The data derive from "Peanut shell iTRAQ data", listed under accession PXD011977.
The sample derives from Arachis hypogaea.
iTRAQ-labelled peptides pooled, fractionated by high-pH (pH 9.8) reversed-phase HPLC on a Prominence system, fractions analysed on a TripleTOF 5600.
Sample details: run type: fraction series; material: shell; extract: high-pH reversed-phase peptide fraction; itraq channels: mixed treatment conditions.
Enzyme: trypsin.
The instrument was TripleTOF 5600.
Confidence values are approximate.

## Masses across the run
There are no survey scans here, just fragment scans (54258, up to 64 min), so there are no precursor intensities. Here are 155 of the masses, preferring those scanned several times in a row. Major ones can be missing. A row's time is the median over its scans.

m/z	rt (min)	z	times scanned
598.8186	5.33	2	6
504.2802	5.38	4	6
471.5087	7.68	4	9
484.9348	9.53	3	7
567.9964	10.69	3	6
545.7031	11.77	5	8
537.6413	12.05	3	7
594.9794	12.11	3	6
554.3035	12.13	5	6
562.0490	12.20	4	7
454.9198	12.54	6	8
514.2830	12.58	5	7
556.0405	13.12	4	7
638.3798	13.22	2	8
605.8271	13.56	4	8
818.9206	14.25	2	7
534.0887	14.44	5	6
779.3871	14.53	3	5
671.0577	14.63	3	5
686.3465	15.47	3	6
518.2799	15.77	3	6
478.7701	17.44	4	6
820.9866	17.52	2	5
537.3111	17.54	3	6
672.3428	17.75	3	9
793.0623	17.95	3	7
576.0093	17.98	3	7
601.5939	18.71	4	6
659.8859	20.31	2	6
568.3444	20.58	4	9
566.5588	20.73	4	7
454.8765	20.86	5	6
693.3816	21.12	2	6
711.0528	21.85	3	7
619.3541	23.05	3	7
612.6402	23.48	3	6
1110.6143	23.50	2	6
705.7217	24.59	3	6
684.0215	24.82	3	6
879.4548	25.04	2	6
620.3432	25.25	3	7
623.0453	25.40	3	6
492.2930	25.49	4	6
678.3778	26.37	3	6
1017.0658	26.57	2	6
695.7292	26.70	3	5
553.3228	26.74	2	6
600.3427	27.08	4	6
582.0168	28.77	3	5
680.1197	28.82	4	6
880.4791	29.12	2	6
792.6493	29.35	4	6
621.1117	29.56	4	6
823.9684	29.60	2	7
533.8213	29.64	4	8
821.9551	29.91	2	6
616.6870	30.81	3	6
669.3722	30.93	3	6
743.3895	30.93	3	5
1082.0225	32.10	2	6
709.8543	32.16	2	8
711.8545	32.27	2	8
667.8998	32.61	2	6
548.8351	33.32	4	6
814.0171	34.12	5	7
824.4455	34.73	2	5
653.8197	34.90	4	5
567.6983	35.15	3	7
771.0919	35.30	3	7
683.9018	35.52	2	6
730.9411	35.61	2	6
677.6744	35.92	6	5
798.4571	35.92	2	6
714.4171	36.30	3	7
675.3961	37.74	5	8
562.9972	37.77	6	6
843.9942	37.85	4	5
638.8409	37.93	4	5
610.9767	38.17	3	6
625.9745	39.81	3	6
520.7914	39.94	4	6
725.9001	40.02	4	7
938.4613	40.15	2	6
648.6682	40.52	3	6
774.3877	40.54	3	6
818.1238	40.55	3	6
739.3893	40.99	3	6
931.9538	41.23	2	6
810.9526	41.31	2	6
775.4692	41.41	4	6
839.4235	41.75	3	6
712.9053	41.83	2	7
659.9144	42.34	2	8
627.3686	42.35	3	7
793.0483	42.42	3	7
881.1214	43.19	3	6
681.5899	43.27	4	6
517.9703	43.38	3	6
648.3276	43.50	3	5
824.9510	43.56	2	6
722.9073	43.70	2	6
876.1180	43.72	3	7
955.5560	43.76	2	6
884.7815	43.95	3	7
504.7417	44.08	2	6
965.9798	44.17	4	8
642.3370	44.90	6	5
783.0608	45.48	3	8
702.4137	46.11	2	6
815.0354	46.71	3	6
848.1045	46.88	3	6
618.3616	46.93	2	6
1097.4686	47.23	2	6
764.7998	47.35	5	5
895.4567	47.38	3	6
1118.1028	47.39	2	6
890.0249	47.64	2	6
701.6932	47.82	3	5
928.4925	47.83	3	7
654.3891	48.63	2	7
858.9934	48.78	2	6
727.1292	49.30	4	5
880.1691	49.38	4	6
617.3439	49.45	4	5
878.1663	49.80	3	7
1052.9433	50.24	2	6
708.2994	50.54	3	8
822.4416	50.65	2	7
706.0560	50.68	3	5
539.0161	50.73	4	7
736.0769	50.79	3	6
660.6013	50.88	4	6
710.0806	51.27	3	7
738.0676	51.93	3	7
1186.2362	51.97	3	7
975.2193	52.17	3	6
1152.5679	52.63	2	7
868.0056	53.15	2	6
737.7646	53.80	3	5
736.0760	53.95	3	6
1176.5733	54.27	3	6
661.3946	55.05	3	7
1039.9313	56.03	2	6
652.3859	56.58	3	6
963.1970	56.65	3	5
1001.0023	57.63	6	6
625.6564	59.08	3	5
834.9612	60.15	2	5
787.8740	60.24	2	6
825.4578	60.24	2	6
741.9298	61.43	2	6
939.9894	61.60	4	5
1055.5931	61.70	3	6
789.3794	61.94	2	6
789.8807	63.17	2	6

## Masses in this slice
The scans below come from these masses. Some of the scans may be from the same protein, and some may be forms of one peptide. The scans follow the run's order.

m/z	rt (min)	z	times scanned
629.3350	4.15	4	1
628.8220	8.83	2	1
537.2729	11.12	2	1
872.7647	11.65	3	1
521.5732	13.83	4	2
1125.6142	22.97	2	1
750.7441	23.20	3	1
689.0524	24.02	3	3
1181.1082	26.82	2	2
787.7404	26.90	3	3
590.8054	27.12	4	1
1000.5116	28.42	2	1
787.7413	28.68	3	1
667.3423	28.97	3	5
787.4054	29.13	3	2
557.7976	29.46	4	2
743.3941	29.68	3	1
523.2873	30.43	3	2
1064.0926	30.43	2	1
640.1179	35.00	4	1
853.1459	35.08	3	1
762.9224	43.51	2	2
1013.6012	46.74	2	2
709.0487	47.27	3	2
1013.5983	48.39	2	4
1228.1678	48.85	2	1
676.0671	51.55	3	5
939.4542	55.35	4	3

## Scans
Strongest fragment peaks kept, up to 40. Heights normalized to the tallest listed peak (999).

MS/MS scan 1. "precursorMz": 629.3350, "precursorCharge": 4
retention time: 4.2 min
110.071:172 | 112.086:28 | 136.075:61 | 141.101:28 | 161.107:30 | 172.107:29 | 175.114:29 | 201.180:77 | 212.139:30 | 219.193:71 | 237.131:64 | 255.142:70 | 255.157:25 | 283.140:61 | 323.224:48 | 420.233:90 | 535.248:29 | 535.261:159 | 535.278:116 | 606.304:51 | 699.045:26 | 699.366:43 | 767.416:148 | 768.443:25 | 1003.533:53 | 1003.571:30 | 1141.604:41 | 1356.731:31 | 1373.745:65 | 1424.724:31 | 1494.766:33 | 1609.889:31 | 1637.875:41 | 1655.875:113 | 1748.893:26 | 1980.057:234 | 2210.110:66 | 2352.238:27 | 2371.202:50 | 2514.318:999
Annotated peaks: Imm-R-NH3 at 112.086, y3++ at 172.107, y2-NH3 at 255.142, internal PGQ at 283.140, b1 at 420.233, b2 at 535.261, b3 at 606.304, y22+++ at 699.045, y9 at 767.416, y11-NH3 at 1003.533, b8 at 1141.604, y15-NH3 at 1356.731, y15 at 1373.745, b12 at 1494.766, y18 at 1655.875, y21 at 1980.057, prec at 2514.318
Peptide: [iTRAQ8plex]-DDAPRPGQPGQAPRPAGAGAAPR, strong
Source protein: Myb/SANT-like domain-containing protein (Ahy_A10g048735, A0A445B5R6)

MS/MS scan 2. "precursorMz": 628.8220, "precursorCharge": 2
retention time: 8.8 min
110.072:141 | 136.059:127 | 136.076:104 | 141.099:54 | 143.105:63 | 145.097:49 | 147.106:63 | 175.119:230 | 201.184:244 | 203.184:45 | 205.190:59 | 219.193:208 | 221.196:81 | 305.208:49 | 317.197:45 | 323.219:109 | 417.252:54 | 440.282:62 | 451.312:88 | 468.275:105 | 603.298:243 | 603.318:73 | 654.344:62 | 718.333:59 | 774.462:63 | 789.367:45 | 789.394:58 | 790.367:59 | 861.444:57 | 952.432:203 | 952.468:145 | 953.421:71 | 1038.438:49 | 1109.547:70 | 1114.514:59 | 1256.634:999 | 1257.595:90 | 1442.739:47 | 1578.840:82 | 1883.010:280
Annotated peaks: Imm-Y at 136.076, y1 at 175.119, y3 at 417.252, a1 at 440.282, b1 at 468.275, y5 at 603.318, b3 at 654.344, y6 at 718.333, y7 at 789.367, prec at 1256.634
Peptide: [iTRAQ8plex]-YADGELER, very strong
Source protein: RRM domain-containing protein (Ahy_A06g026968, A0A445CM77)

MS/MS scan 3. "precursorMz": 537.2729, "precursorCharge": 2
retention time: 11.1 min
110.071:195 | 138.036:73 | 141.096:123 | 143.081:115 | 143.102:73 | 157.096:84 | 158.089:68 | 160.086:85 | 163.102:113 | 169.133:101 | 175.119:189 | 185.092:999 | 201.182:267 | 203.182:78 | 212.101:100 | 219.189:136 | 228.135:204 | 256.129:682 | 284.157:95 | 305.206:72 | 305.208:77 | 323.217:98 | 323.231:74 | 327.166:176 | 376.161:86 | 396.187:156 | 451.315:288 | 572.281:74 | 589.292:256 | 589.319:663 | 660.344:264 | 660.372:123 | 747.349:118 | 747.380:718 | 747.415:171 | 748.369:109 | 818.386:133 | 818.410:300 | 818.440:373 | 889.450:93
Annotated peaks: internal AA at 143.081, a2 at 157.096, y1 at 175.119, b2 at 185.092, a3 at 228.135, b3 at 256.129, internal PVS at 284.157, b4 at 327.166, y3-NH3 at 376.161, b5-H2O at 396.187, y5-NH3 at 572.281, y6 at 660.344, y7 at 747.380, y8 at 818.410, y9 at 889.450
Peptide: [Acetyl]-AAAASAPVSMR, very strong
Source protein: Clathrin heavy chain (Ahy_B10g103140, A0A444X3L0)

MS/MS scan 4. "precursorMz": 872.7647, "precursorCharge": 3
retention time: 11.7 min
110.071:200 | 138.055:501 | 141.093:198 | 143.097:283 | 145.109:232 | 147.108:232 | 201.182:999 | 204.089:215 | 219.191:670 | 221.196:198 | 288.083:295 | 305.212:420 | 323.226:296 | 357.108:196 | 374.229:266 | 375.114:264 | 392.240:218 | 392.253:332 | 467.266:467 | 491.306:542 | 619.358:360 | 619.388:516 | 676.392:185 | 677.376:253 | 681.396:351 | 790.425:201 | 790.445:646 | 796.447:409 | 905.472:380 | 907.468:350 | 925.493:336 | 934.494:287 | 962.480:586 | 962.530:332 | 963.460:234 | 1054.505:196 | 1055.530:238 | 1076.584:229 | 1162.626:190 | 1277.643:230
Annotated peaks: internal N[Deamidated]GD at 288.083, intact tag at 305.212, internal SN[Deamidated]GD at 375.114, b1 at 392.240, b2 at 491.306, b4 at 676.392, internal EDK[iTRAQ8plex] at 677.376, y3 at 681.396, b5 at 790.445, y4 at 796.447, b6 at 905.472, y5-H2O at 907.468, y5 at 925.493, a7 at 934.494, b7 at 962.480, y6 at 1054.505, b10 at 1277.643
Peptide: [iTRAQ8plex]-SVQGNN[Deamidated]GISN[Deamidated]GDLEEDK[iTRAQ8plex]TE, moderate; or [iTRAQ8plex]-SVQGNN[Deamidated]GISNGDLEEDK[iTRAQ8plex]TE with an M+1 precursor, very weak
Deamidation and a 13C precursor both add about 1 Da.
Source protein: Transmembrane proteinA (DS421_19g647730, A0A6B9V5M9)

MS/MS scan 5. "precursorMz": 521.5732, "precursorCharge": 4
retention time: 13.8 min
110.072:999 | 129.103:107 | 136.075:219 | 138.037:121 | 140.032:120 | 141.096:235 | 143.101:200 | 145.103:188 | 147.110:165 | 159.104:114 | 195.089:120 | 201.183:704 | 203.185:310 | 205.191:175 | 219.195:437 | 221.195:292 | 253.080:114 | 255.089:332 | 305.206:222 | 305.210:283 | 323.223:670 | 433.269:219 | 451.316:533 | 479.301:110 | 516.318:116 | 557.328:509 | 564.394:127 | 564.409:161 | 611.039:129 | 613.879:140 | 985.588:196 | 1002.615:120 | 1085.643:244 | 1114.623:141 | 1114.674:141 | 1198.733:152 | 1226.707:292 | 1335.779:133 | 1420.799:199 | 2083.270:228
Annotated peaks: intact tag at 305.210, b5++ at 433.269, y1 at 451.316, b10 at 1420.799, prec at 2083.270
Peptide: [iTRAQ8plex]-GLFSRLEIAEIVK[iTRAQ8plex], strong
Source protein: U3 small nucleolar RNA-associated protein (Ahy_B01g055977, A0A445AXT6)

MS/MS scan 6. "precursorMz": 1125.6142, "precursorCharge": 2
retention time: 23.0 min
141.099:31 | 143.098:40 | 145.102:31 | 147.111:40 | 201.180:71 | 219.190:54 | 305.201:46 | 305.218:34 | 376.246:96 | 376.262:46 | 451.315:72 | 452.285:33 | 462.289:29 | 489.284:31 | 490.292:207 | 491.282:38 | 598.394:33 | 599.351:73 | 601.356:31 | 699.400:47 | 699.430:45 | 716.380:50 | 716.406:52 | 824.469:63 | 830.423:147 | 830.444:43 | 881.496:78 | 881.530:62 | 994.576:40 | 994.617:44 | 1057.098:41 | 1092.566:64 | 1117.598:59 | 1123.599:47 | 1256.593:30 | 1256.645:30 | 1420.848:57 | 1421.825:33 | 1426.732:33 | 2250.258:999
Annotated peaks: b1 at 376.246, y1 at 451.315, a2 at 462.289, b2 at 490.292, b4 at 716.380, y4 at 824.469, b5 at 830.423, y5 at 881.496, y6 at 994.576, b9 at 1256.645, b11 at 1426.732
Peptide: [iTRAQ8plex]-ANPENPSIELGPEFK[iTRAQ8plex], very strong
Source protein: UTP--glucose-1-phosphate uridylyltransferase (Ahy_A03g011249, A0A445DQ58)

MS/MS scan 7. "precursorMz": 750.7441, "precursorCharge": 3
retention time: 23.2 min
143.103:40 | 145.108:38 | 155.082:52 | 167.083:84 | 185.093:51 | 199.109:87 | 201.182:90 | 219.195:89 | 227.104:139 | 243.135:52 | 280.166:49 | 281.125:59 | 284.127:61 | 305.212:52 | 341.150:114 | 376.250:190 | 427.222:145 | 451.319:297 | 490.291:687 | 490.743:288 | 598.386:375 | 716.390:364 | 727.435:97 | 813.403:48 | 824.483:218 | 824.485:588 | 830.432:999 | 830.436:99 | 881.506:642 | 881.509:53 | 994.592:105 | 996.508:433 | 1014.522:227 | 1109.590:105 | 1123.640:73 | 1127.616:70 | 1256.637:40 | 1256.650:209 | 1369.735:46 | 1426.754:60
The same neutral mass as scan 6, in a different charge state and at about the same time. Recurring here: that scan's b4, b5, b9, b11, y1, y4, y5 and y6.
Annotated peaks: internal GP at 155.082, internal PS-H2O at 167.083, internal PS at 185.093, internal PE-CO at 199.109, internal PE at 227.104, internal IE at 243.135, internal GPE at 284.127, intact tag at 305.212, b1 at 376.250, internal PSIE at 427.222, y1 at 451.319, b2 at 490.291, y2 at 598.386, b4 at 716.390, y3 at 727.435, b5-NH3 at 813.403, y4 at 824.483, b5 at 830.432, y5 at 881.506, y6 at 994.592, b7-H2O at 996.508, b7 at 1014.522, b8-H2O at 1109.590, y7 at 1123.640, b8 at 1127.616, b9 at 1256.637, b10 at 1369.735, b11 at 1426.754
Peptide: [iTRAQ8plex]-ANPENPSIELGPEFK[iTRAQ8plex], very strong
Source protein: UTP--glucose-1-phosphate uridylyltransferase (Ahy_A03g011249, A0A445DQ58)

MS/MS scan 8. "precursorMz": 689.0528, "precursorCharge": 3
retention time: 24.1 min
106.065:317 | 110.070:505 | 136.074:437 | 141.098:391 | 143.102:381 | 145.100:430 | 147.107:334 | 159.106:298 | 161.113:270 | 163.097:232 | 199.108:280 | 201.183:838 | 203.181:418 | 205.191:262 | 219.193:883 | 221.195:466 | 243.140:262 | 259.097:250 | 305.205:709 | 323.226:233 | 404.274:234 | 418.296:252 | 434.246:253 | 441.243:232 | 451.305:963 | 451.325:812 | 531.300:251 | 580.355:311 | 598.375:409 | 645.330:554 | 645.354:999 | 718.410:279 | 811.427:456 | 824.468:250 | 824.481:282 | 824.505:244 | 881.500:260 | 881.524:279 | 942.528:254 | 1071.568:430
Relative to scan 7, the neutral mass is about 185.07 Da lighter. Recurring here: that scan's y1, y2, y4 and y5. Shifted by that mass: that scan's b5 to 645.354 (b3 here), b8 to 942.528 (b6 here), b9 to 1071.568 (b7 here).
Annotated peaks: y1 at 451.325, b2 at 531.300, y2 at 598.375, b3 at 645.354, b5-H2O at 811.427, y4 at 824.481, y5 at 881.500, b6 at 942.528, b7 at 1071.568
Peptide: [iTRAQ8plex]-PENPSIELGPEFK[iTRAQ8plex], very strong
Source protein: UTP--glucose-1-phosphate uridylyltransferase (Ahy_A03g011249, A0A445DQ58)

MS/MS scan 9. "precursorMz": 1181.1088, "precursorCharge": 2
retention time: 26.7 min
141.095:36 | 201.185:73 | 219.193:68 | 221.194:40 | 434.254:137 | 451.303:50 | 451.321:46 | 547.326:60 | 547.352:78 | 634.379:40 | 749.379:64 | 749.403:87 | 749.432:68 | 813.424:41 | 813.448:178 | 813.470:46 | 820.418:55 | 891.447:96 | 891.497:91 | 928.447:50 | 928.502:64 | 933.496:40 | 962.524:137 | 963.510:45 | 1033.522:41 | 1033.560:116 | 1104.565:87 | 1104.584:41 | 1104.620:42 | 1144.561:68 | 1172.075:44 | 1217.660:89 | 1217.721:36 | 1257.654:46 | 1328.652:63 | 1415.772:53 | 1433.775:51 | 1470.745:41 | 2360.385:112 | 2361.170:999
Annotated peaks: b1 at 434.254, y1 at 451.321, b2 at 547.352, b3 at 634.379, b4 at 749.403, y5 at 813.448, b7 at 962.524, b8 at 1033.560, b9 at 1104.584, y8 at 1144.561, b10 at 1217.660, y9 at 1257.654, y10 at 1328.652, b12 at 1433.775, y12 at 1470.745
Peptide: [iTRAQ8plex]-ELSDAAAAALSEN[Deamidated]GSSMK[iTRAQ8plex], very strong
Source protein: Glycosyltransferase (Ahy_A02g009525, A0A445EHA2)

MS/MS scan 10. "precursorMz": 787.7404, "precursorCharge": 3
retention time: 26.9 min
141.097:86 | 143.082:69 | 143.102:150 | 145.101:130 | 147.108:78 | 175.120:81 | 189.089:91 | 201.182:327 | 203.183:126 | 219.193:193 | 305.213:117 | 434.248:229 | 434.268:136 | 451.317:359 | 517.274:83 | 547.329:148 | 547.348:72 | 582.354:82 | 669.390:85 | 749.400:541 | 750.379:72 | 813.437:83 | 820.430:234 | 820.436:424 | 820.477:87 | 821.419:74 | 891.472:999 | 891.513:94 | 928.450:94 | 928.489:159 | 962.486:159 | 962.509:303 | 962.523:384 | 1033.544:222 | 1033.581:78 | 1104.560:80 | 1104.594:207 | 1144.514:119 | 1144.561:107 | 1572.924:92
Same neutral mass as scan 9, at another charge and at about the same time. Recurring here: scan 9's b2, b4, b7, b8, b9, y1, y5 and y8.
Annotated peaks: internal AA at 143.082, intact tag at 305.213, b1 at 434.248, y1 at 451.317, b2 at 547.348, y2 at 582.354, y3 at 669.390, b4 at 749.400, y5 at 813.437, b5 at 820.436, b6 at 891.472, y6 at 928.489, b7 at 962.509, b8 at 1033.544, b9 at 1104.594, y8 at 1144.561
Peptide: [iTRAQ8plex]-ELSDAAAAALSEN[Deamidated]GSSMK[iTRAQ8plex], strong
Source protein: Glycosyltransferase (Ahy_A02g009525, A0A445EHA2)

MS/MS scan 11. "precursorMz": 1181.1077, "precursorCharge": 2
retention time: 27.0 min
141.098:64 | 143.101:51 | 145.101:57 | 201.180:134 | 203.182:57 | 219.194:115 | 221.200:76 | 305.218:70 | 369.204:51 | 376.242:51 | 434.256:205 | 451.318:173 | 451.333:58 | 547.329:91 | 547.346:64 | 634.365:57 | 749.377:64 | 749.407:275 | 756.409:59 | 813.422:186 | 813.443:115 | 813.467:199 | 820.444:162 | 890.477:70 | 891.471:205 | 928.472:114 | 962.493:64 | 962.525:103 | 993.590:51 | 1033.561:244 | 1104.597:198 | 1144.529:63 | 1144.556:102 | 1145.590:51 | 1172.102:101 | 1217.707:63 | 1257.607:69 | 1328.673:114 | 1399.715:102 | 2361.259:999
The same neutral mass as scan 10, at another charge and at about the same time. Recurring here: that scan's b6, b7, b8, b9, y1, y5, y6 and y8.
Annotated peaks: b1 at 434.256, y1 at 451.318, b2 at 547.346, b3 at 634.365, b4 at 749.407, y4 at 756.409, y5 at 813.443, b5 at 820.444, b6 at 891.471, y6 at 928.472, b7 at 962.525, b8 at 1033.561, b9 at 1104.597, y8 at 1144.556, prec-H2O++ at 1172.102, y9 at 1257.607, y10 at 1328.673, y11 at 1399.715
Peptide: [iTRAQ8plex]-ELSDAAAAALSEN[Deamidated]GSSMK[iTRAQ8plex], very strong
Source protein: Glycosyltransferase (Ahy_A02g009525, A0A445EHA2)

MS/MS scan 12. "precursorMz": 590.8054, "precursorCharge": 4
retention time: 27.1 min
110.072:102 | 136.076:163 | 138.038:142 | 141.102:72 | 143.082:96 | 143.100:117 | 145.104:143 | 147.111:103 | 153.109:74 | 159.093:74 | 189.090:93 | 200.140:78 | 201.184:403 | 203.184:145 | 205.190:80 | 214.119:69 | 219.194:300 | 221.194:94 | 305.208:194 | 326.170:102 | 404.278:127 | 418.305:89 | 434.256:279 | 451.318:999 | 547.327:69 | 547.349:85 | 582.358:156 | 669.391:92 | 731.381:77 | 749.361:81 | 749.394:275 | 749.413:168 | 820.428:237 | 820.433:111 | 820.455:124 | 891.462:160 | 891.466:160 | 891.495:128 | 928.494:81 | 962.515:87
Relative to scan 10, the neutral mass is about 1.01 Da lighter. The peaks in common include that scan's b2, b4, b5, b6, b7, y1, y2 and y3.
Annotated peaks: internal AAA at 214.119, b1 at 434.256, y1 at 451.318, b2 at 547.349, y2 at 582.358, y3 at 669.391, b4-H2O at 731.381, b4 at 749.394, b5 at 820.433, b6 at 891.466, b7 at 962.515
Peptide: [iTRAQ8plex]-ELSDAAAAALSENGSSMK[iTRAQ8plex], strong
Source protein: Glycosyltransferase (Ahy_A02g009525, A0A445EHA2)

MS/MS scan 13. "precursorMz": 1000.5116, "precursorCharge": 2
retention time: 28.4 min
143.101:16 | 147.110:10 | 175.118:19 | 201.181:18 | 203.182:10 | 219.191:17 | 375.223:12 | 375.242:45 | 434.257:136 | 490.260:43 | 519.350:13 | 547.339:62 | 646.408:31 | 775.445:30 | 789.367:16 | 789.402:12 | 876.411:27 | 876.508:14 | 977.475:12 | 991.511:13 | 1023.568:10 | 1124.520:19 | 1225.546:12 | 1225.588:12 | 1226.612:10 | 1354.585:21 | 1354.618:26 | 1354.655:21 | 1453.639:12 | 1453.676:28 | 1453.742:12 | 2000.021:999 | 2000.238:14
Annotated peaks: y1 at 175.118, y3 at 375.242, b1 at 434.257, y4 at 490.260, a2 at 519.350, b2 at 547.339, b3 at 646.408, b4 at 775.445, y7 at 789.367, y8 at 876.411, b5 at 876.508, prec-H2O++ at 991.511, b6 at 1023.568, y10 at 1124.520, y11 at 1225.588, y12 at 1354.618, y13 at 1453.676, prec at 2000.021
Peptide: [iTRAQ8plex]-EIVETFTSPSDDLSR, very strong
Source protein: Protein FATTY ACID EXPORT 3 (Ahy_A04g018754, A0A445DEH9)

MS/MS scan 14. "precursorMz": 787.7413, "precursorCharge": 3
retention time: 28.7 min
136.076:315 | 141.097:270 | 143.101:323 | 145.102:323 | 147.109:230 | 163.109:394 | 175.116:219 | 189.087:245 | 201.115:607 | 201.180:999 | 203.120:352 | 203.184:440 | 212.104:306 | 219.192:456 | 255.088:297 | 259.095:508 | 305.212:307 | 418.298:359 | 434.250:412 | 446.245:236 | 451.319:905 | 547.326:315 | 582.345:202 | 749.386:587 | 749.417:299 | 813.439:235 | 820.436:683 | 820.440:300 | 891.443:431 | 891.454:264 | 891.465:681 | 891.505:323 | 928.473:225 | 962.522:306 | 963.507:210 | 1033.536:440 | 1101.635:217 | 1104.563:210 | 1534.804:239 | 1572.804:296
Same neutral mass as scan 9, in a different charge state, but 2 min later. Recurring here: scan 9's b1, b4, b7, b9, y1 and y5.
Annotated peaks: intact tag at 305.212, b1 at 434.250, y1 at 451.319, b2 at 547.326, y2 at 582.345, b4 at 749.386, y5 at 813.439, b5 at 820.436, b6 at 891.465, y6 at 928.473, b7 at 962.522, b8 at 1033.536, b9 at 1104.563
Peptide: [iTRAQ8plex]-ELSDAAAAALSEN[Deamidated]GSSMK[iTRAQ8plex], strong
Source protein: Glycosyltransferase (Ahy_A02g009525, A0A445EHA2)

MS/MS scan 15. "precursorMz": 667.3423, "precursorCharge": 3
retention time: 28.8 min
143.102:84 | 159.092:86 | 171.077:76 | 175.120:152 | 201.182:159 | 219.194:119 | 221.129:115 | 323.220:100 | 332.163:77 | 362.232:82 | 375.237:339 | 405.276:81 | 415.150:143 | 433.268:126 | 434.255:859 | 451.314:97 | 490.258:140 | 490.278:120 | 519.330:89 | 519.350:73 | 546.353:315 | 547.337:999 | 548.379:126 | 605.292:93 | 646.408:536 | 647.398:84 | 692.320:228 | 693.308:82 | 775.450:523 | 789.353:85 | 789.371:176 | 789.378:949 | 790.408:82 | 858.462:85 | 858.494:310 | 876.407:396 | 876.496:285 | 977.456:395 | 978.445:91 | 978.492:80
The same neutral mass as scan 13, in a different charge state and at about the same time. Shared peaks include that scan's b3, b4, b5, y1, y3, y4, y7 and y8.
Annotated peaks: y1 at 175.120, y3 at 375.237, b1 at 434.255, y4 at 490.258, a2 at 519.350, b2 at 547.337, y5 at 605.292, b3 at 646.408, y6 at 692.320, b4 at 775.450, y7 at 789.371, b5-H2O at 858.494, y8 at 876.407, b5 at 876.496, y9 at 977.456
Peptide: [iTRAQ8plex]-EIVETFTSPSDDLSR, very strong
Source protein: Protein FATTY ACID EXPORT 3 (Ahy_A04g018754, A0A445DEH9)

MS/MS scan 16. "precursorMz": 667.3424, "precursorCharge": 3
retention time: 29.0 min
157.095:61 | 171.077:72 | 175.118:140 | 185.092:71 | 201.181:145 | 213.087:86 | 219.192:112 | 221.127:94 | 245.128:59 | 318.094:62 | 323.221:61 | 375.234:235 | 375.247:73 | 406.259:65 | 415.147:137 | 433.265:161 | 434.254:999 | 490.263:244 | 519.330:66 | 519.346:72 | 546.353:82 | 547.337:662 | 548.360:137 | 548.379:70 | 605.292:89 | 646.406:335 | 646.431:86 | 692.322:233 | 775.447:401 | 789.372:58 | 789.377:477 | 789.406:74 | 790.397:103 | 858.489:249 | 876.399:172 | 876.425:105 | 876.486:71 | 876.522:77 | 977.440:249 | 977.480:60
The same precursor as scan 15 and at about the same time. Recurring here: that scan's b4, y1, y3, y4, y5, y6, y7 and y8.
Annotated peaks: internal SP-CO at 157.095, y1 at 175.118, internal SP at 185.092, internal SDD at 318.094, y3 at 375.234, a1 at 406.259, internal PSDD at 415.147, b1 at 434.254, y4 at 490.263, a2 at 519.346, b2 at 547.337, y5 at 605.292, b3 at 646.406, y6 at 692.322, b4 at 775.447, y7 at 789.372, b5-H2O at 858.489, y8 at 876.399
Peptide: [iTRAQ8plex]-EIVETFTSPSDDLSR, very strong
Source protein: Protein FATTY ACID EXPORT 3 (Ahy_A04g018754, A0A445DEH9)

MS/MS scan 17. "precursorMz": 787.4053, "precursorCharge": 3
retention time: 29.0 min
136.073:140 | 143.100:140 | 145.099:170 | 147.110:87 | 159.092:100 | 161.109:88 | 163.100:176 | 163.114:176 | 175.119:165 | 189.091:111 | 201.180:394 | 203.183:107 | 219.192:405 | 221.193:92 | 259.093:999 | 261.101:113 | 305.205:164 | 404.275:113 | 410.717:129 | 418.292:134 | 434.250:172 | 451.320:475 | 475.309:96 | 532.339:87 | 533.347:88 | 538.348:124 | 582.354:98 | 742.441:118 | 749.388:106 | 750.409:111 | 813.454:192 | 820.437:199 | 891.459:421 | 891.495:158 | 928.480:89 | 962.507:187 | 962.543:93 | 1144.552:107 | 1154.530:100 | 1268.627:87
The same neutral mass as scan 12, in a different charge state, but 2 min later. The peaks in common include that scan's b1, b4, b5, b6, b7, y1 and y2.
Annotated peaks: b1 at 434.250, y1 at 451.320, y2 at 582.354, b4 at 749.388, y5 at 813.454, b5 at 820.437, b6 at 891.459, b7 at 962.507
Peptide: [iTRAQ8plex]-ELSDAAAAALSENGSSMK[iTRAQ8plex], strong
Source protein: Glycosyltransferase (Ahy_A02g009525, A0A445EHA2)

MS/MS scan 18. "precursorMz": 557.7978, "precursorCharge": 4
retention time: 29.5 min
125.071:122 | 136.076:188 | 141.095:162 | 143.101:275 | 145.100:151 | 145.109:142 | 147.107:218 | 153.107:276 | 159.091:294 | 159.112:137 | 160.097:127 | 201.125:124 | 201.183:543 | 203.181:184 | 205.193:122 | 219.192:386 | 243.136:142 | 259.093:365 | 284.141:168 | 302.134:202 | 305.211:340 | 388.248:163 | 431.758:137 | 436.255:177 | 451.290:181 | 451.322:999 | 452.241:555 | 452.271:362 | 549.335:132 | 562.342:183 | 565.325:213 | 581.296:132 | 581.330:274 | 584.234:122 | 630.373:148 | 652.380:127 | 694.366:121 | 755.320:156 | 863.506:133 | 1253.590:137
Annotated peaks: Imm-W at 159.091, internal SVD at 302.134, intact tag at 305.211, y4++ at 431.758, y1 at 451.322, b1 at 452.241, y2-NH3 at 562.342, b2 at 565.325, b3-CH4SO at 630.373, b3 at 694.366, b8 at 1253.590
Peptide: [iTRAQ8plex]-M[Oxidation]LEEESVDLPWQK[iTRAQ8plex], very strong
Source protein: TauD/TfdA-like domain-containing protein (Ahy_B08g094426, A0A444Y958)

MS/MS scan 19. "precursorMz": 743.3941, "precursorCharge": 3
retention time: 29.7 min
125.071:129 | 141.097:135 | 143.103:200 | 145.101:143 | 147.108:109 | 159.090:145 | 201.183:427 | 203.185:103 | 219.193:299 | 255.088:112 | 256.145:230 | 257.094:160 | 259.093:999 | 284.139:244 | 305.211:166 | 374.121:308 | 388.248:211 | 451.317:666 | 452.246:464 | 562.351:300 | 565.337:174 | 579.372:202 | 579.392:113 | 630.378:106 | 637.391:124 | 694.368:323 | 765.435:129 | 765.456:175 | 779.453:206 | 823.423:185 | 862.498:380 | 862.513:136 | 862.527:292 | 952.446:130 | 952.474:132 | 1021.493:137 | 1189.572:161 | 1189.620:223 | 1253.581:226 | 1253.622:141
Same neutral mass as scan 18, at another charge and at about the same time. Recurring here: that scan's b1, b2, b3, b8 and y1.
Annotated peaks: Imm-W at 159.090, intact tag at 305.211, y1 at 451.317, b1 at 452.246, y2-NH3 at 562.351, b2 at 565.337, y2 at 579.372, b3-CH4SO at 630.378, b3 at 694.368, y3 at 765.456, b4 at 823.423, y4 at 862.513, b5 at 952.446, b6-H2O at 1021.493, b8 at 1253.581
Peptide: [iTRAQ8plex]-M[Oxidation]LEEESVDLPWQK[iTRAQ8plex], very strong
Source protein: TauD/TfdA-like domain-containing protein (Ahy_B08g094426, A0A444Y958)

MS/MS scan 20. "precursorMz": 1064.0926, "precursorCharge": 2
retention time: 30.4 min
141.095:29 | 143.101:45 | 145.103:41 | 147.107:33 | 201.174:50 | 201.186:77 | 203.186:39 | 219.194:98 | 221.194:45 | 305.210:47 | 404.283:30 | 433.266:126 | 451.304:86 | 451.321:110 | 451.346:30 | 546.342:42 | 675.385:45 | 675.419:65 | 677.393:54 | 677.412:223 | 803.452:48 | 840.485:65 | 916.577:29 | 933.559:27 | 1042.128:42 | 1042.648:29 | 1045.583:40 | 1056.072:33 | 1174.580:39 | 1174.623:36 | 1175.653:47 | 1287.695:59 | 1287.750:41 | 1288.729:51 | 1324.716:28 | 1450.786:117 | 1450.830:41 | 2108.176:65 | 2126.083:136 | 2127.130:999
Annotated peaks: intact tag at 305.210, b1 at 433.266, y1 at 451.321, b3 at 675.385, y3 at 677.412, b4 at 803.452, y4 at 840.485, b6 at 1045.583, b7 at 1174.623, b8 at 1287.695, y8 at 1324.716, b9 at 1450.786
Peptide: [iTRAQ8plex]-QIEQLEELYPEK[iTRAQ8plex], very strong
Source protein: Starch synthase, chloroplastic/amyloplastic (DS421_19g656760, A0A6B9VB09)

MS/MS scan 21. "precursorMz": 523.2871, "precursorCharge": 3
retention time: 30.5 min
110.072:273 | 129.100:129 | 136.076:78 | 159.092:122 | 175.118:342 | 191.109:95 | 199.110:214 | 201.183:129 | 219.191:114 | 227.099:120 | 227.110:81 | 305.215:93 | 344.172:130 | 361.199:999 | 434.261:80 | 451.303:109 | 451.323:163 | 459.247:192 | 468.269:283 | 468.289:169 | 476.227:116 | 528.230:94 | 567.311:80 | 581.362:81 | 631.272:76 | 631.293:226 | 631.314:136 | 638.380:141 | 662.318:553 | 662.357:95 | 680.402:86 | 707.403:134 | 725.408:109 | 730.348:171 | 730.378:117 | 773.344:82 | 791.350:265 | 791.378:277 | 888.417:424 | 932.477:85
Annotated peaks: Imm-H at 110.072, Imm-Y at 136.076, y1 at 175.118, intact tag at 305.215, y3 at 459.247, b1 at 468.269, b2 at 581.362, y5 at 631.293, b3 at 638.380, b4-H2O at 707.403, b4 at 725.408, y6 at 730.378
Peptide: [iTRAQ8plex]-YIGSLVGDFHR, very strong
Source protein: fructose-bisphosphatase (Ahy_A04g019694, A0A445DGE4)

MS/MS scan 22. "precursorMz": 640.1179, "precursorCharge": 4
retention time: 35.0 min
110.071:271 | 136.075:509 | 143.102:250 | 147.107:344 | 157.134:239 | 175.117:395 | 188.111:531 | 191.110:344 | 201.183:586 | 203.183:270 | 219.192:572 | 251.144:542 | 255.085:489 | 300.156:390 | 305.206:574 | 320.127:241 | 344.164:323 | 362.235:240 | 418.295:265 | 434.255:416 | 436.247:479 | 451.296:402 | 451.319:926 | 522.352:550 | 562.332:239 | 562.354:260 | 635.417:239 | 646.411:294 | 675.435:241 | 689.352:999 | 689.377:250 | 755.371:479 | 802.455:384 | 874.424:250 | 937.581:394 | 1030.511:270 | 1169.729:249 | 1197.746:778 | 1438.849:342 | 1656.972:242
Annotated peaks: y1 at 175.117, y7 at 689.352, y8 at 802.455, b3 at 937.581, b5 at 1197.746, b8 at 1438.849, b10 at 1656.972
Peptide: [iTRAQ8plex]-K[iTRAQ8plex]AELFPGSAFVIGADTAVR, moderate; or [iTRAQ8plex]-GSLLK[iTRAQ8plex]EYC[Carbamidomethyl]EPHLAK[iTRAQ8plex], very weak
More than one sequence is compatible with the scan.
Source protein: Nucleotidyltransferase (Ahy_B09g099898, A0A444XV17), if the peptide is right

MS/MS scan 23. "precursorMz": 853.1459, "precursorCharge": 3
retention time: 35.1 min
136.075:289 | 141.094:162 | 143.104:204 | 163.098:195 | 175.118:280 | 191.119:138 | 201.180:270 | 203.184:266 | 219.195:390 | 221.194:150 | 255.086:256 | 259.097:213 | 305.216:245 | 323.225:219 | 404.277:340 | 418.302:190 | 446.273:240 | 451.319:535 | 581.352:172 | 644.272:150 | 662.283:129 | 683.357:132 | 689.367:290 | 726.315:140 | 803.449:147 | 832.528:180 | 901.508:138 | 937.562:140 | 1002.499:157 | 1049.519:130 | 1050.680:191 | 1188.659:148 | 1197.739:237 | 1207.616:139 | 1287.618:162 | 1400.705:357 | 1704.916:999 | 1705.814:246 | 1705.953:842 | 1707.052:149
Annotated peaks: y1 at 175.118, y4 at 446.273, y7 at 689.367, y9 at 901.508, b4 at 1050.680, y12-H2O at 1188.659, b5 at 1197.739
Peptide: [iTRAQ8plex]-K[iTRAQ8plex]AELFPGSAFVIGADTAVR, strong
Source protein: Nucleotidyltransferase (Ahy_B09g099898, A0A444XV17)

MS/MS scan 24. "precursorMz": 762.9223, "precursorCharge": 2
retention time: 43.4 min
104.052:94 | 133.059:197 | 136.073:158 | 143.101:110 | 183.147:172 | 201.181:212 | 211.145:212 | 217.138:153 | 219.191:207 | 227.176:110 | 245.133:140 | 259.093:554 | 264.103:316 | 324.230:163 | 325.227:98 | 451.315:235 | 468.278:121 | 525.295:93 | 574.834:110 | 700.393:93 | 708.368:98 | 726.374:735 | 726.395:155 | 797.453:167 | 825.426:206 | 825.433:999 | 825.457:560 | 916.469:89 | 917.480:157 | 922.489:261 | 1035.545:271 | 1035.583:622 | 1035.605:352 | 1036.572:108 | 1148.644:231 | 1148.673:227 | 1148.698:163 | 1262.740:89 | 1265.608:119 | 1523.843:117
Annotated peaks: Imm-M at 104.052, y1 at 133.059, Imm-Y at 136.073, internal PL-CO at 183.147, internal PL at 211.145, internal LM-CO at 217.138, internal LL at 227.176, internal LM at 245.133, y2 at 264.103, internal PLL at 324.230, b1 at 468.278, b2 at 525.295, y6 at 700.393, b4-H2O at 708.368, b4 at 726.374, b5 at 825.433, b6 at 922.489, b7 at 1035.583, b8 at 1148.673
Peptide: [iTRAQ8plex]-YGSNVPLLLMN, very strong
Source protein: UTP--glucose-1-phosphate uridylyltransferase (Ahy_A03g011249, A0A445DQ58)

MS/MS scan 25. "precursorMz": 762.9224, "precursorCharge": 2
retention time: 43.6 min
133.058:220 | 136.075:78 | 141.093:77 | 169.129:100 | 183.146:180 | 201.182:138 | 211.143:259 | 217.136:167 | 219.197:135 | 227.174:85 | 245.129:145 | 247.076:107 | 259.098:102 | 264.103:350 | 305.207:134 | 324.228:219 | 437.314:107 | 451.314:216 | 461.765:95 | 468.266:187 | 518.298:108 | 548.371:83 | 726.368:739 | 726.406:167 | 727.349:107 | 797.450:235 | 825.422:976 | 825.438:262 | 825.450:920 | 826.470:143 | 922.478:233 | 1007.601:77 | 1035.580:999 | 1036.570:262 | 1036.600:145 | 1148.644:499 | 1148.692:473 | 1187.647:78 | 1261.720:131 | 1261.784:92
Same precursor as scan 24 and at about the same time. Recurring here: scan 24's b1, b4, b5, b6, b7, y1 and y2.
Annotated peaks: y1 at 133.058, Imm-Y at 136.075, y2-NH3 at 247.076, y2 at 264.103, internal PLL at 324.228, b1 at 468.266, b4 at 726.368, b5 at 825.438, b6 at 922.478, b7 at 1035.580, b8 at 1148.644, b9 at 1261.720
Peptide: [iTRAQ8plex]-YGSNVPLLLMN, very strong
Source protein: UTP--glucose-1-phosphate uridylyltransferase (Ahy_A03g011249, A0A445DQ58)

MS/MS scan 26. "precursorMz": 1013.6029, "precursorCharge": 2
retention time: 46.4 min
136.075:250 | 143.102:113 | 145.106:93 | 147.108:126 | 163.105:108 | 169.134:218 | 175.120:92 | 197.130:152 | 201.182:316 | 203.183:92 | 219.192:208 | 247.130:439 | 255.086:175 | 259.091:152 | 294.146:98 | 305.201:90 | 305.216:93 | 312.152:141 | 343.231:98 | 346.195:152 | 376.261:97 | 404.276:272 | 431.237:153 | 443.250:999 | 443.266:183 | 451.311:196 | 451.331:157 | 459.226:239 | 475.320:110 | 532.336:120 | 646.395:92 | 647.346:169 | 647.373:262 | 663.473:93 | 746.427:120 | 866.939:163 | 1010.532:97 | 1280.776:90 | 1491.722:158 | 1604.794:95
Annotated peaks: b1 at 404.276, y1 at 451.311, b2 at 475.320, b3 at 532.336, b4 at 647.373, y3 at 663.473, b5 at 746.427, y9 at 1280.776
Peptide: [iTRAQ8plex]-VAGDVWFGAGVVLK[iTRAQ8plex], very strong
Source protein: UTP--glucose-1-phosphate uridylyltransferase (Ahy_A03g011249, A0A445DQ58)

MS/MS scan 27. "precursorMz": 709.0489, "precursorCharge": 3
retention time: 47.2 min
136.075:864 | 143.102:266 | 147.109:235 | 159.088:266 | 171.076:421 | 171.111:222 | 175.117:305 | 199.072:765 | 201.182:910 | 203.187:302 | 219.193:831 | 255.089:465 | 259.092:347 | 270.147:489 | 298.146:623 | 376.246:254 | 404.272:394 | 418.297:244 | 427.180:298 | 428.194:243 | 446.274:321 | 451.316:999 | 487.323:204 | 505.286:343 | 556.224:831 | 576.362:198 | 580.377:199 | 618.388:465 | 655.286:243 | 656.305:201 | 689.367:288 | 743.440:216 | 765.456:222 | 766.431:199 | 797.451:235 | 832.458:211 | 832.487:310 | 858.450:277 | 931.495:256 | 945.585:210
Relative to scan 23, the neutral mass is about 432.29 Da lighter. Shared peaks include scan 23's y1, y4 and y7. Moved by the same mass: scan 23's b4 to 618.388 (b3 here), b5 to 765.456 (b4 here).
Annotated peaks: y1 at 175.117, b1 at 376.246, y4 at 446.274, b2 at 505.286, b3 at 618.388, y7 at 689.367, b4 at 765.456
Peptide: [iTRAQ8plex]-AELFPGSAFVIGADTAVR, strong
Source protein: Nucleotidyltransferase (Ahy_B09g099898, A0A444XV17)

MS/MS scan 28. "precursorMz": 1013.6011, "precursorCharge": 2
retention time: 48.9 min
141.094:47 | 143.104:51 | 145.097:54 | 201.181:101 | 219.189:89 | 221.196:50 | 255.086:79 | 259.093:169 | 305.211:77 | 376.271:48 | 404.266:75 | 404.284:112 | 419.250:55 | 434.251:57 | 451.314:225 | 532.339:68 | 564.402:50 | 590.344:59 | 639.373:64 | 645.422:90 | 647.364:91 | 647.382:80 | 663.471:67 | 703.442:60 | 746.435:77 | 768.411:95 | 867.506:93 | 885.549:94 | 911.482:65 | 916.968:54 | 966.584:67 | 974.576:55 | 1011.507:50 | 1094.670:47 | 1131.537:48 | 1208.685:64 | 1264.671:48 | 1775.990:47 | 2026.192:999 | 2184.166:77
The same precursor as scan 26, but 2 min later. Recurring here: that scan's b1, b3, b4, b5, y1 and y3.
Annotated peaks: intact tag at 305.211, b1 at 404.284, y1 at 451.314, b3 at 532.339, y2 at 564.402, b4 at 647.364, y3 at 663.471, b5 at 746.435, y8 at 1094.670, b10 at 1264.671, prec at 2026.192
Peptide: [iTRAQ8plex]-VAGDVWFGAGVVLK[iTRAQ8plex], very strong
Source protein: UTP--glucose-1-phosphate uridylyltransferase (Ahy_A03g011249, A0A445DQ58)

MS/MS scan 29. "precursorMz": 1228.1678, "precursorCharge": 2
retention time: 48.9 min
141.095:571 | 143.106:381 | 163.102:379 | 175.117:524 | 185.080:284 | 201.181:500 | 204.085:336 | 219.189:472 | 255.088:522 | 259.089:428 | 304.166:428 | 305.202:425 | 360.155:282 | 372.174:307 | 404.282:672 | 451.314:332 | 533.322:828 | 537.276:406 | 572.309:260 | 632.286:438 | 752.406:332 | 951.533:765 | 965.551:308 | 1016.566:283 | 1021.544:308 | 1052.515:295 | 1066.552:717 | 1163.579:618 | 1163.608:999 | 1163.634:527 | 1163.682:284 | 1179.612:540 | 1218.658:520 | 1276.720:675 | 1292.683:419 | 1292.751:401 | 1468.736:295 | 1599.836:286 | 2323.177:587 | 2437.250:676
Annotated peaks: y1 at 175.117, b1 at 404.282, b2 at 533.322, y5 at 537.276, y14++ at 752.406, y9 at 951.533, b8 at 1066.552, y11 at 1163.608, b9 at 1179.612
Peptide: [iTRAQ8plex]-VEGGSAFNIIPDTVTIGGTFR, strong
Source protein: IAA-amino acid hydrolase ILR1-like (Ahy_B09g095082, A0A444XCV2)

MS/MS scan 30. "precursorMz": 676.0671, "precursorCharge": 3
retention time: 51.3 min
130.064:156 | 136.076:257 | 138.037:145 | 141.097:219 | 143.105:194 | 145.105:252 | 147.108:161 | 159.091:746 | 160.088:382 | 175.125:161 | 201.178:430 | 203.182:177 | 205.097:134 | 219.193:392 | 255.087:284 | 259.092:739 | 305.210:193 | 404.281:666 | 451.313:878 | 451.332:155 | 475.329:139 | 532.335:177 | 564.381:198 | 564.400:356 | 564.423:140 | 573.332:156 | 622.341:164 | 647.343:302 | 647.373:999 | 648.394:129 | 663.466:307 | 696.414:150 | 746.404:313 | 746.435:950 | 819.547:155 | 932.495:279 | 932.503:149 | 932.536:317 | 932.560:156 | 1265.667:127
Same neutral mass as scan 28, in a different charge state, but 2 min later. The peaks in common include scan 28's b1, b3, b4, b5, y1, y2 and y3.
Annotated peaks: Imm-W at 159.091, internal FG at 205.097, intact tag at 305.210, b1 at 404.281, y1 at 451.313, b3 at 532.335, y2 at 564.400, b4 at 647.373, y3 at 663.466, b5 at 746.435, y5 at 819.547, b6 at 932.503
Peptide: [iTRAQ8plex]-VAGDVWFGAGVVLK[iTRAQ8plex], very strong
Source protein: UTP--glucose-1-phosphate uridylyltransferase (Ahy_A03g011249, A0A445DQ58)

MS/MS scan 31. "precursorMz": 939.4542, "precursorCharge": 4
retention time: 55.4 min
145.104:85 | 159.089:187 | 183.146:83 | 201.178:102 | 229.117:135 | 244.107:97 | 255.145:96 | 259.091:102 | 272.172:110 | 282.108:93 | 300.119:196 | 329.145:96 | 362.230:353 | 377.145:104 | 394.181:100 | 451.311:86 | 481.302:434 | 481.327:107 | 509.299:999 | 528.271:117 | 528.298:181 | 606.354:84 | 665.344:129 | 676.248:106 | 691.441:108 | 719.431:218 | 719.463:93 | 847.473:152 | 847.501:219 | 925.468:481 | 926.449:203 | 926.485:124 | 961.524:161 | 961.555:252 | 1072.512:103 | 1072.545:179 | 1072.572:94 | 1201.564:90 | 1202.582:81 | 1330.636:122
Annotated peaks: Imm-W at 159.089, internal VE at 229.117, internal GW at 244.107, y2-NH3 at 255.145, internal EE at 259.091, y2 at 272.172, internal PSD-H2O at 282.108, internal PSD at 300.119, internal NDV at 329.145, b1 at 362.230, internal DFN at 377.145, a2 at 481.302, b2 at 509.299, y6 at 528.298, b3 at 606.354, y7 at 665.344, a4 at 691.441, b4 at 719.431, b5 at 847.501, y9 at 925.468, b6 at 961.555, y10 at 1072.545, y11 at 1201.564, y12 at 1330.636
Peptide: [iTRAQ8plex]-GFPIQNPSDFNDVVEAFGWEEFPYHGGAAPR, strong
Source protein: TauD/TfdA-like domain-containing protein (Ahy_B08g094426, A0A444Y958)

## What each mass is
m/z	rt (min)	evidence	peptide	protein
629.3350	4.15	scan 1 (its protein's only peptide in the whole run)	[iTRAQ8plex]-DDAPRPGQPGQAPRPAGAGAAPR	Myb/SANT-like domain-containing protein (A0A445B5R6) (rests on one peptide)
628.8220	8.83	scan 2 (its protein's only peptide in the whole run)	[iTRAQ8plex]-YADGELER	RRM domain-containing protein (A0A445CM77) (rests on one peptide)
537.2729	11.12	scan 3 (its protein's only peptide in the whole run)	[Acetyl]-AAAASAPVSMR	Clathrin heavy chain (A0A444X3L0) (rests on one peptide)
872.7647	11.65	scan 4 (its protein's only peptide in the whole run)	[iTRAQ8plex]-SVQGNN[Deamidated]GISN[Deamidated]GDLEEDK[iTRAQ8plex]TE (uncertain)	Transmembrane proteinA (A0A6B9V5M9) (rests on one peptide)
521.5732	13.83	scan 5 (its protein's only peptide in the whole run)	[iTRAQ8plex]-GLFSRLEIAEIVK[iTRAQ8plex]	U3 small nucleolar RNA-associated protein (A0A445AXT6) (rests on one peptide)
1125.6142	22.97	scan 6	[iTRAQ8plex]-ANPENPSIELGPEFK[iTRAQ8plex]	UTP--glucose-1-phosphate uridylyltransferase (A0A445DQ58)
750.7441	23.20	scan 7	[iTRAQ8plex]-ANPENPSIELGPEFK[iTRAQ8plex]	UTP--glucose-1-phosphate uridylyltransferase (A0A445DQ58)
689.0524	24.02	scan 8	[iTRAQ8plex]-PENPSIELGPEFK[iTRAQ8plex]	UTP--glucose-1-phosphate uridylyltransferase (A0A445DQ58)
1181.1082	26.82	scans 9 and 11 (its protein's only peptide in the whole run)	[iTRAQ8plex]-ELSDAAAAALSEN[Deamidated]GSSMK[iTRAQ8plex]	Glycosyltransferase (A0A445EHA2) (rests on one peptide)
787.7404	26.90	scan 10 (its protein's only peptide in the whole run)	[iTRAQ8plex]-ELSDAAAAALSEN[Deamidated]GSSMK[iTRAQ8plex]	Glycosyltransferase (A0A445EHA2) (rests on one peptide)
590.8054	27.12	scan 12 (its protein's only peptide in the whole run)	[iTRAQ8plex]-ELSDAAAAALSENGSSMK[iTRAQ8plex]	Glycosyltransferase (A0A445EHA2) (rests on one peptide)
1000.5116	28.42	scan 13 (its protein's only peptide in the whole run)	[iTRAQ8plex]-EIVETFTSPSDDLSR	Protein FATTY ACID EXPORT 3 (A0A445DEH9) (rests on one peptide)
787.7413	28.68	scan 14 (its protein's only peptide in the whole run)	[iTRAQ8plex]-ELSDAAAAALSEN[Deamidated]GSSMK[iTRAQ8plex]	Glycosyltransferase (A0A445EHA2) (rests on one peptide)
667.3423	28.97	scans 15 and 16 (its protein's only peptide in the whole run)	[iTRAQ8plex]-EIVETFTSPSDDLSR	Protein FATTY ACID EXPORT 3 (A0A445DEH9) (rests on one peptide)
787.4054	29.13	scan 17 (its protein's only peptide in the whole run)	[iTRAQ8plex]-ELSDAAAAALSENGSSMK[iTRAQ8plex]	Glycosyltransferase (A0A445EHA2) (rests on one peptide)
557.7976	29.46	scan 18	[iTRAQ8plex]-M[Oxidation]LEEESVDLPWQK[iTRAQ8plex]	TauD/TfdA-like domain-containing protein (A0A444Y958)
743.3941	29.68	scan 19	[iTRAQ8plex]-M[Oxidation]LEEESVDLPWQK[iTRAQ8plex]	TauD/TfdA-like domain-containing protein (A0A444Y958)
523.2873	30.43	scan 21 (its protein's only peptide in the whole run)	[iTRAQ8plex]-YIGSLVGDFHR	fructose-bisphosphatase (A0A445DGE4) (rests on one peptide)
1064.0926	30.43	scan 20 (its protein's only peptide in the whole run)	[iTRAQ8plex]-QIEQLEELYPEK[iTRAQ8plex]	Starch synthase, chloroplastic/amyloplastic (A0A6B9VB09) (rests on one peptide)
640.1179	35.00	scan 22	[iTRAQ8plex]-K[iTRAQ8plex]AELFPGSAFVIGADTAVR (uncertain)	Nucleotidyltransferase (A0A444XV17), if the peptide is right
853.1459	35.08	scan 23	[iTRAQ8plex]-K[iTRAQ8plex]AELFPGSAFVIGADTAVR	Nucleotidyltransferase (A0A444XV17)
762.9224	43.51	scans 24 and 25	[iTRAQ8plex]-YGSNVPLLLMN	UTP--glucose-1-phosphate uridylyltransferase (A0A445DQ58)
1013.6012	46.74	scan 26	[iTRAQ8plex]-VAGDVWFGAGVVLK[iTRAQ8plex]	UTP--glucose-1-phosphate uridylyltransferase (A0A445DQ58)
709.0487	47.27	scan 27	[iTRAQ8plex]-AELFPGSAFVIGADTAVR	Nucleotidyltransferase (A0A444XV17)
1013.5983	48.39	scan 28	[iTRAQ8plex]-VAGDVWFGAGVVLK[iTRAQ8plex]	UTP--glucose-1-phosphate uridylyltransferase (A0A445DQ58)
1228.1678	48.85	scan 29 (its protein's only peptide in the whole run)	[iTRAQ8plex]-VEGGSAFNIIPDTVTIGGTFR	IAA-amino acid hydrolase ILR1-like (A0A444XCV2) (rests on one peptide)
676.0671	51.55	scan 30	[iTRAQ8plex]-VAGDVWFGAGVVLK[iTRAQ8plex]	UTP--glucose-1-phosphate uridylyltransferase (A0A445DQ58)
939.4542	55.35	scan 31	[iTRAQ8plex]-GFPIQNPSDFNDVVEAFGWEEFPYHGGAAPR	TauD/TfdA-like domain-containing protein (A0A444Y958)

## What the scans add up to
- Scans 6, 7, 8, 24, 25, 26, 28 and 30: 4 peptides of UTP--glucose-1-phosphate uridylyltransferase (Ahy_A03g011249, A0A445DQ58). These scans cover residues 131-141, 393-407 and 430-443 of its 475 residues.
- Scans 18, 19 and 31: 2 peptides of TauD/TfdA-like domain-containing protein (Ahy_B08g094426, A0A444Y958). These scans cover residues 62-92 and 273-285 of its 315 residues.
- Scans 23 and 27: 2 peptides of Nucleotidyltransferase (Ahy_B09g099898, A0A444XV17). These scans cover residues 293-311 of its 389 residues. Scan 22 may belong here too.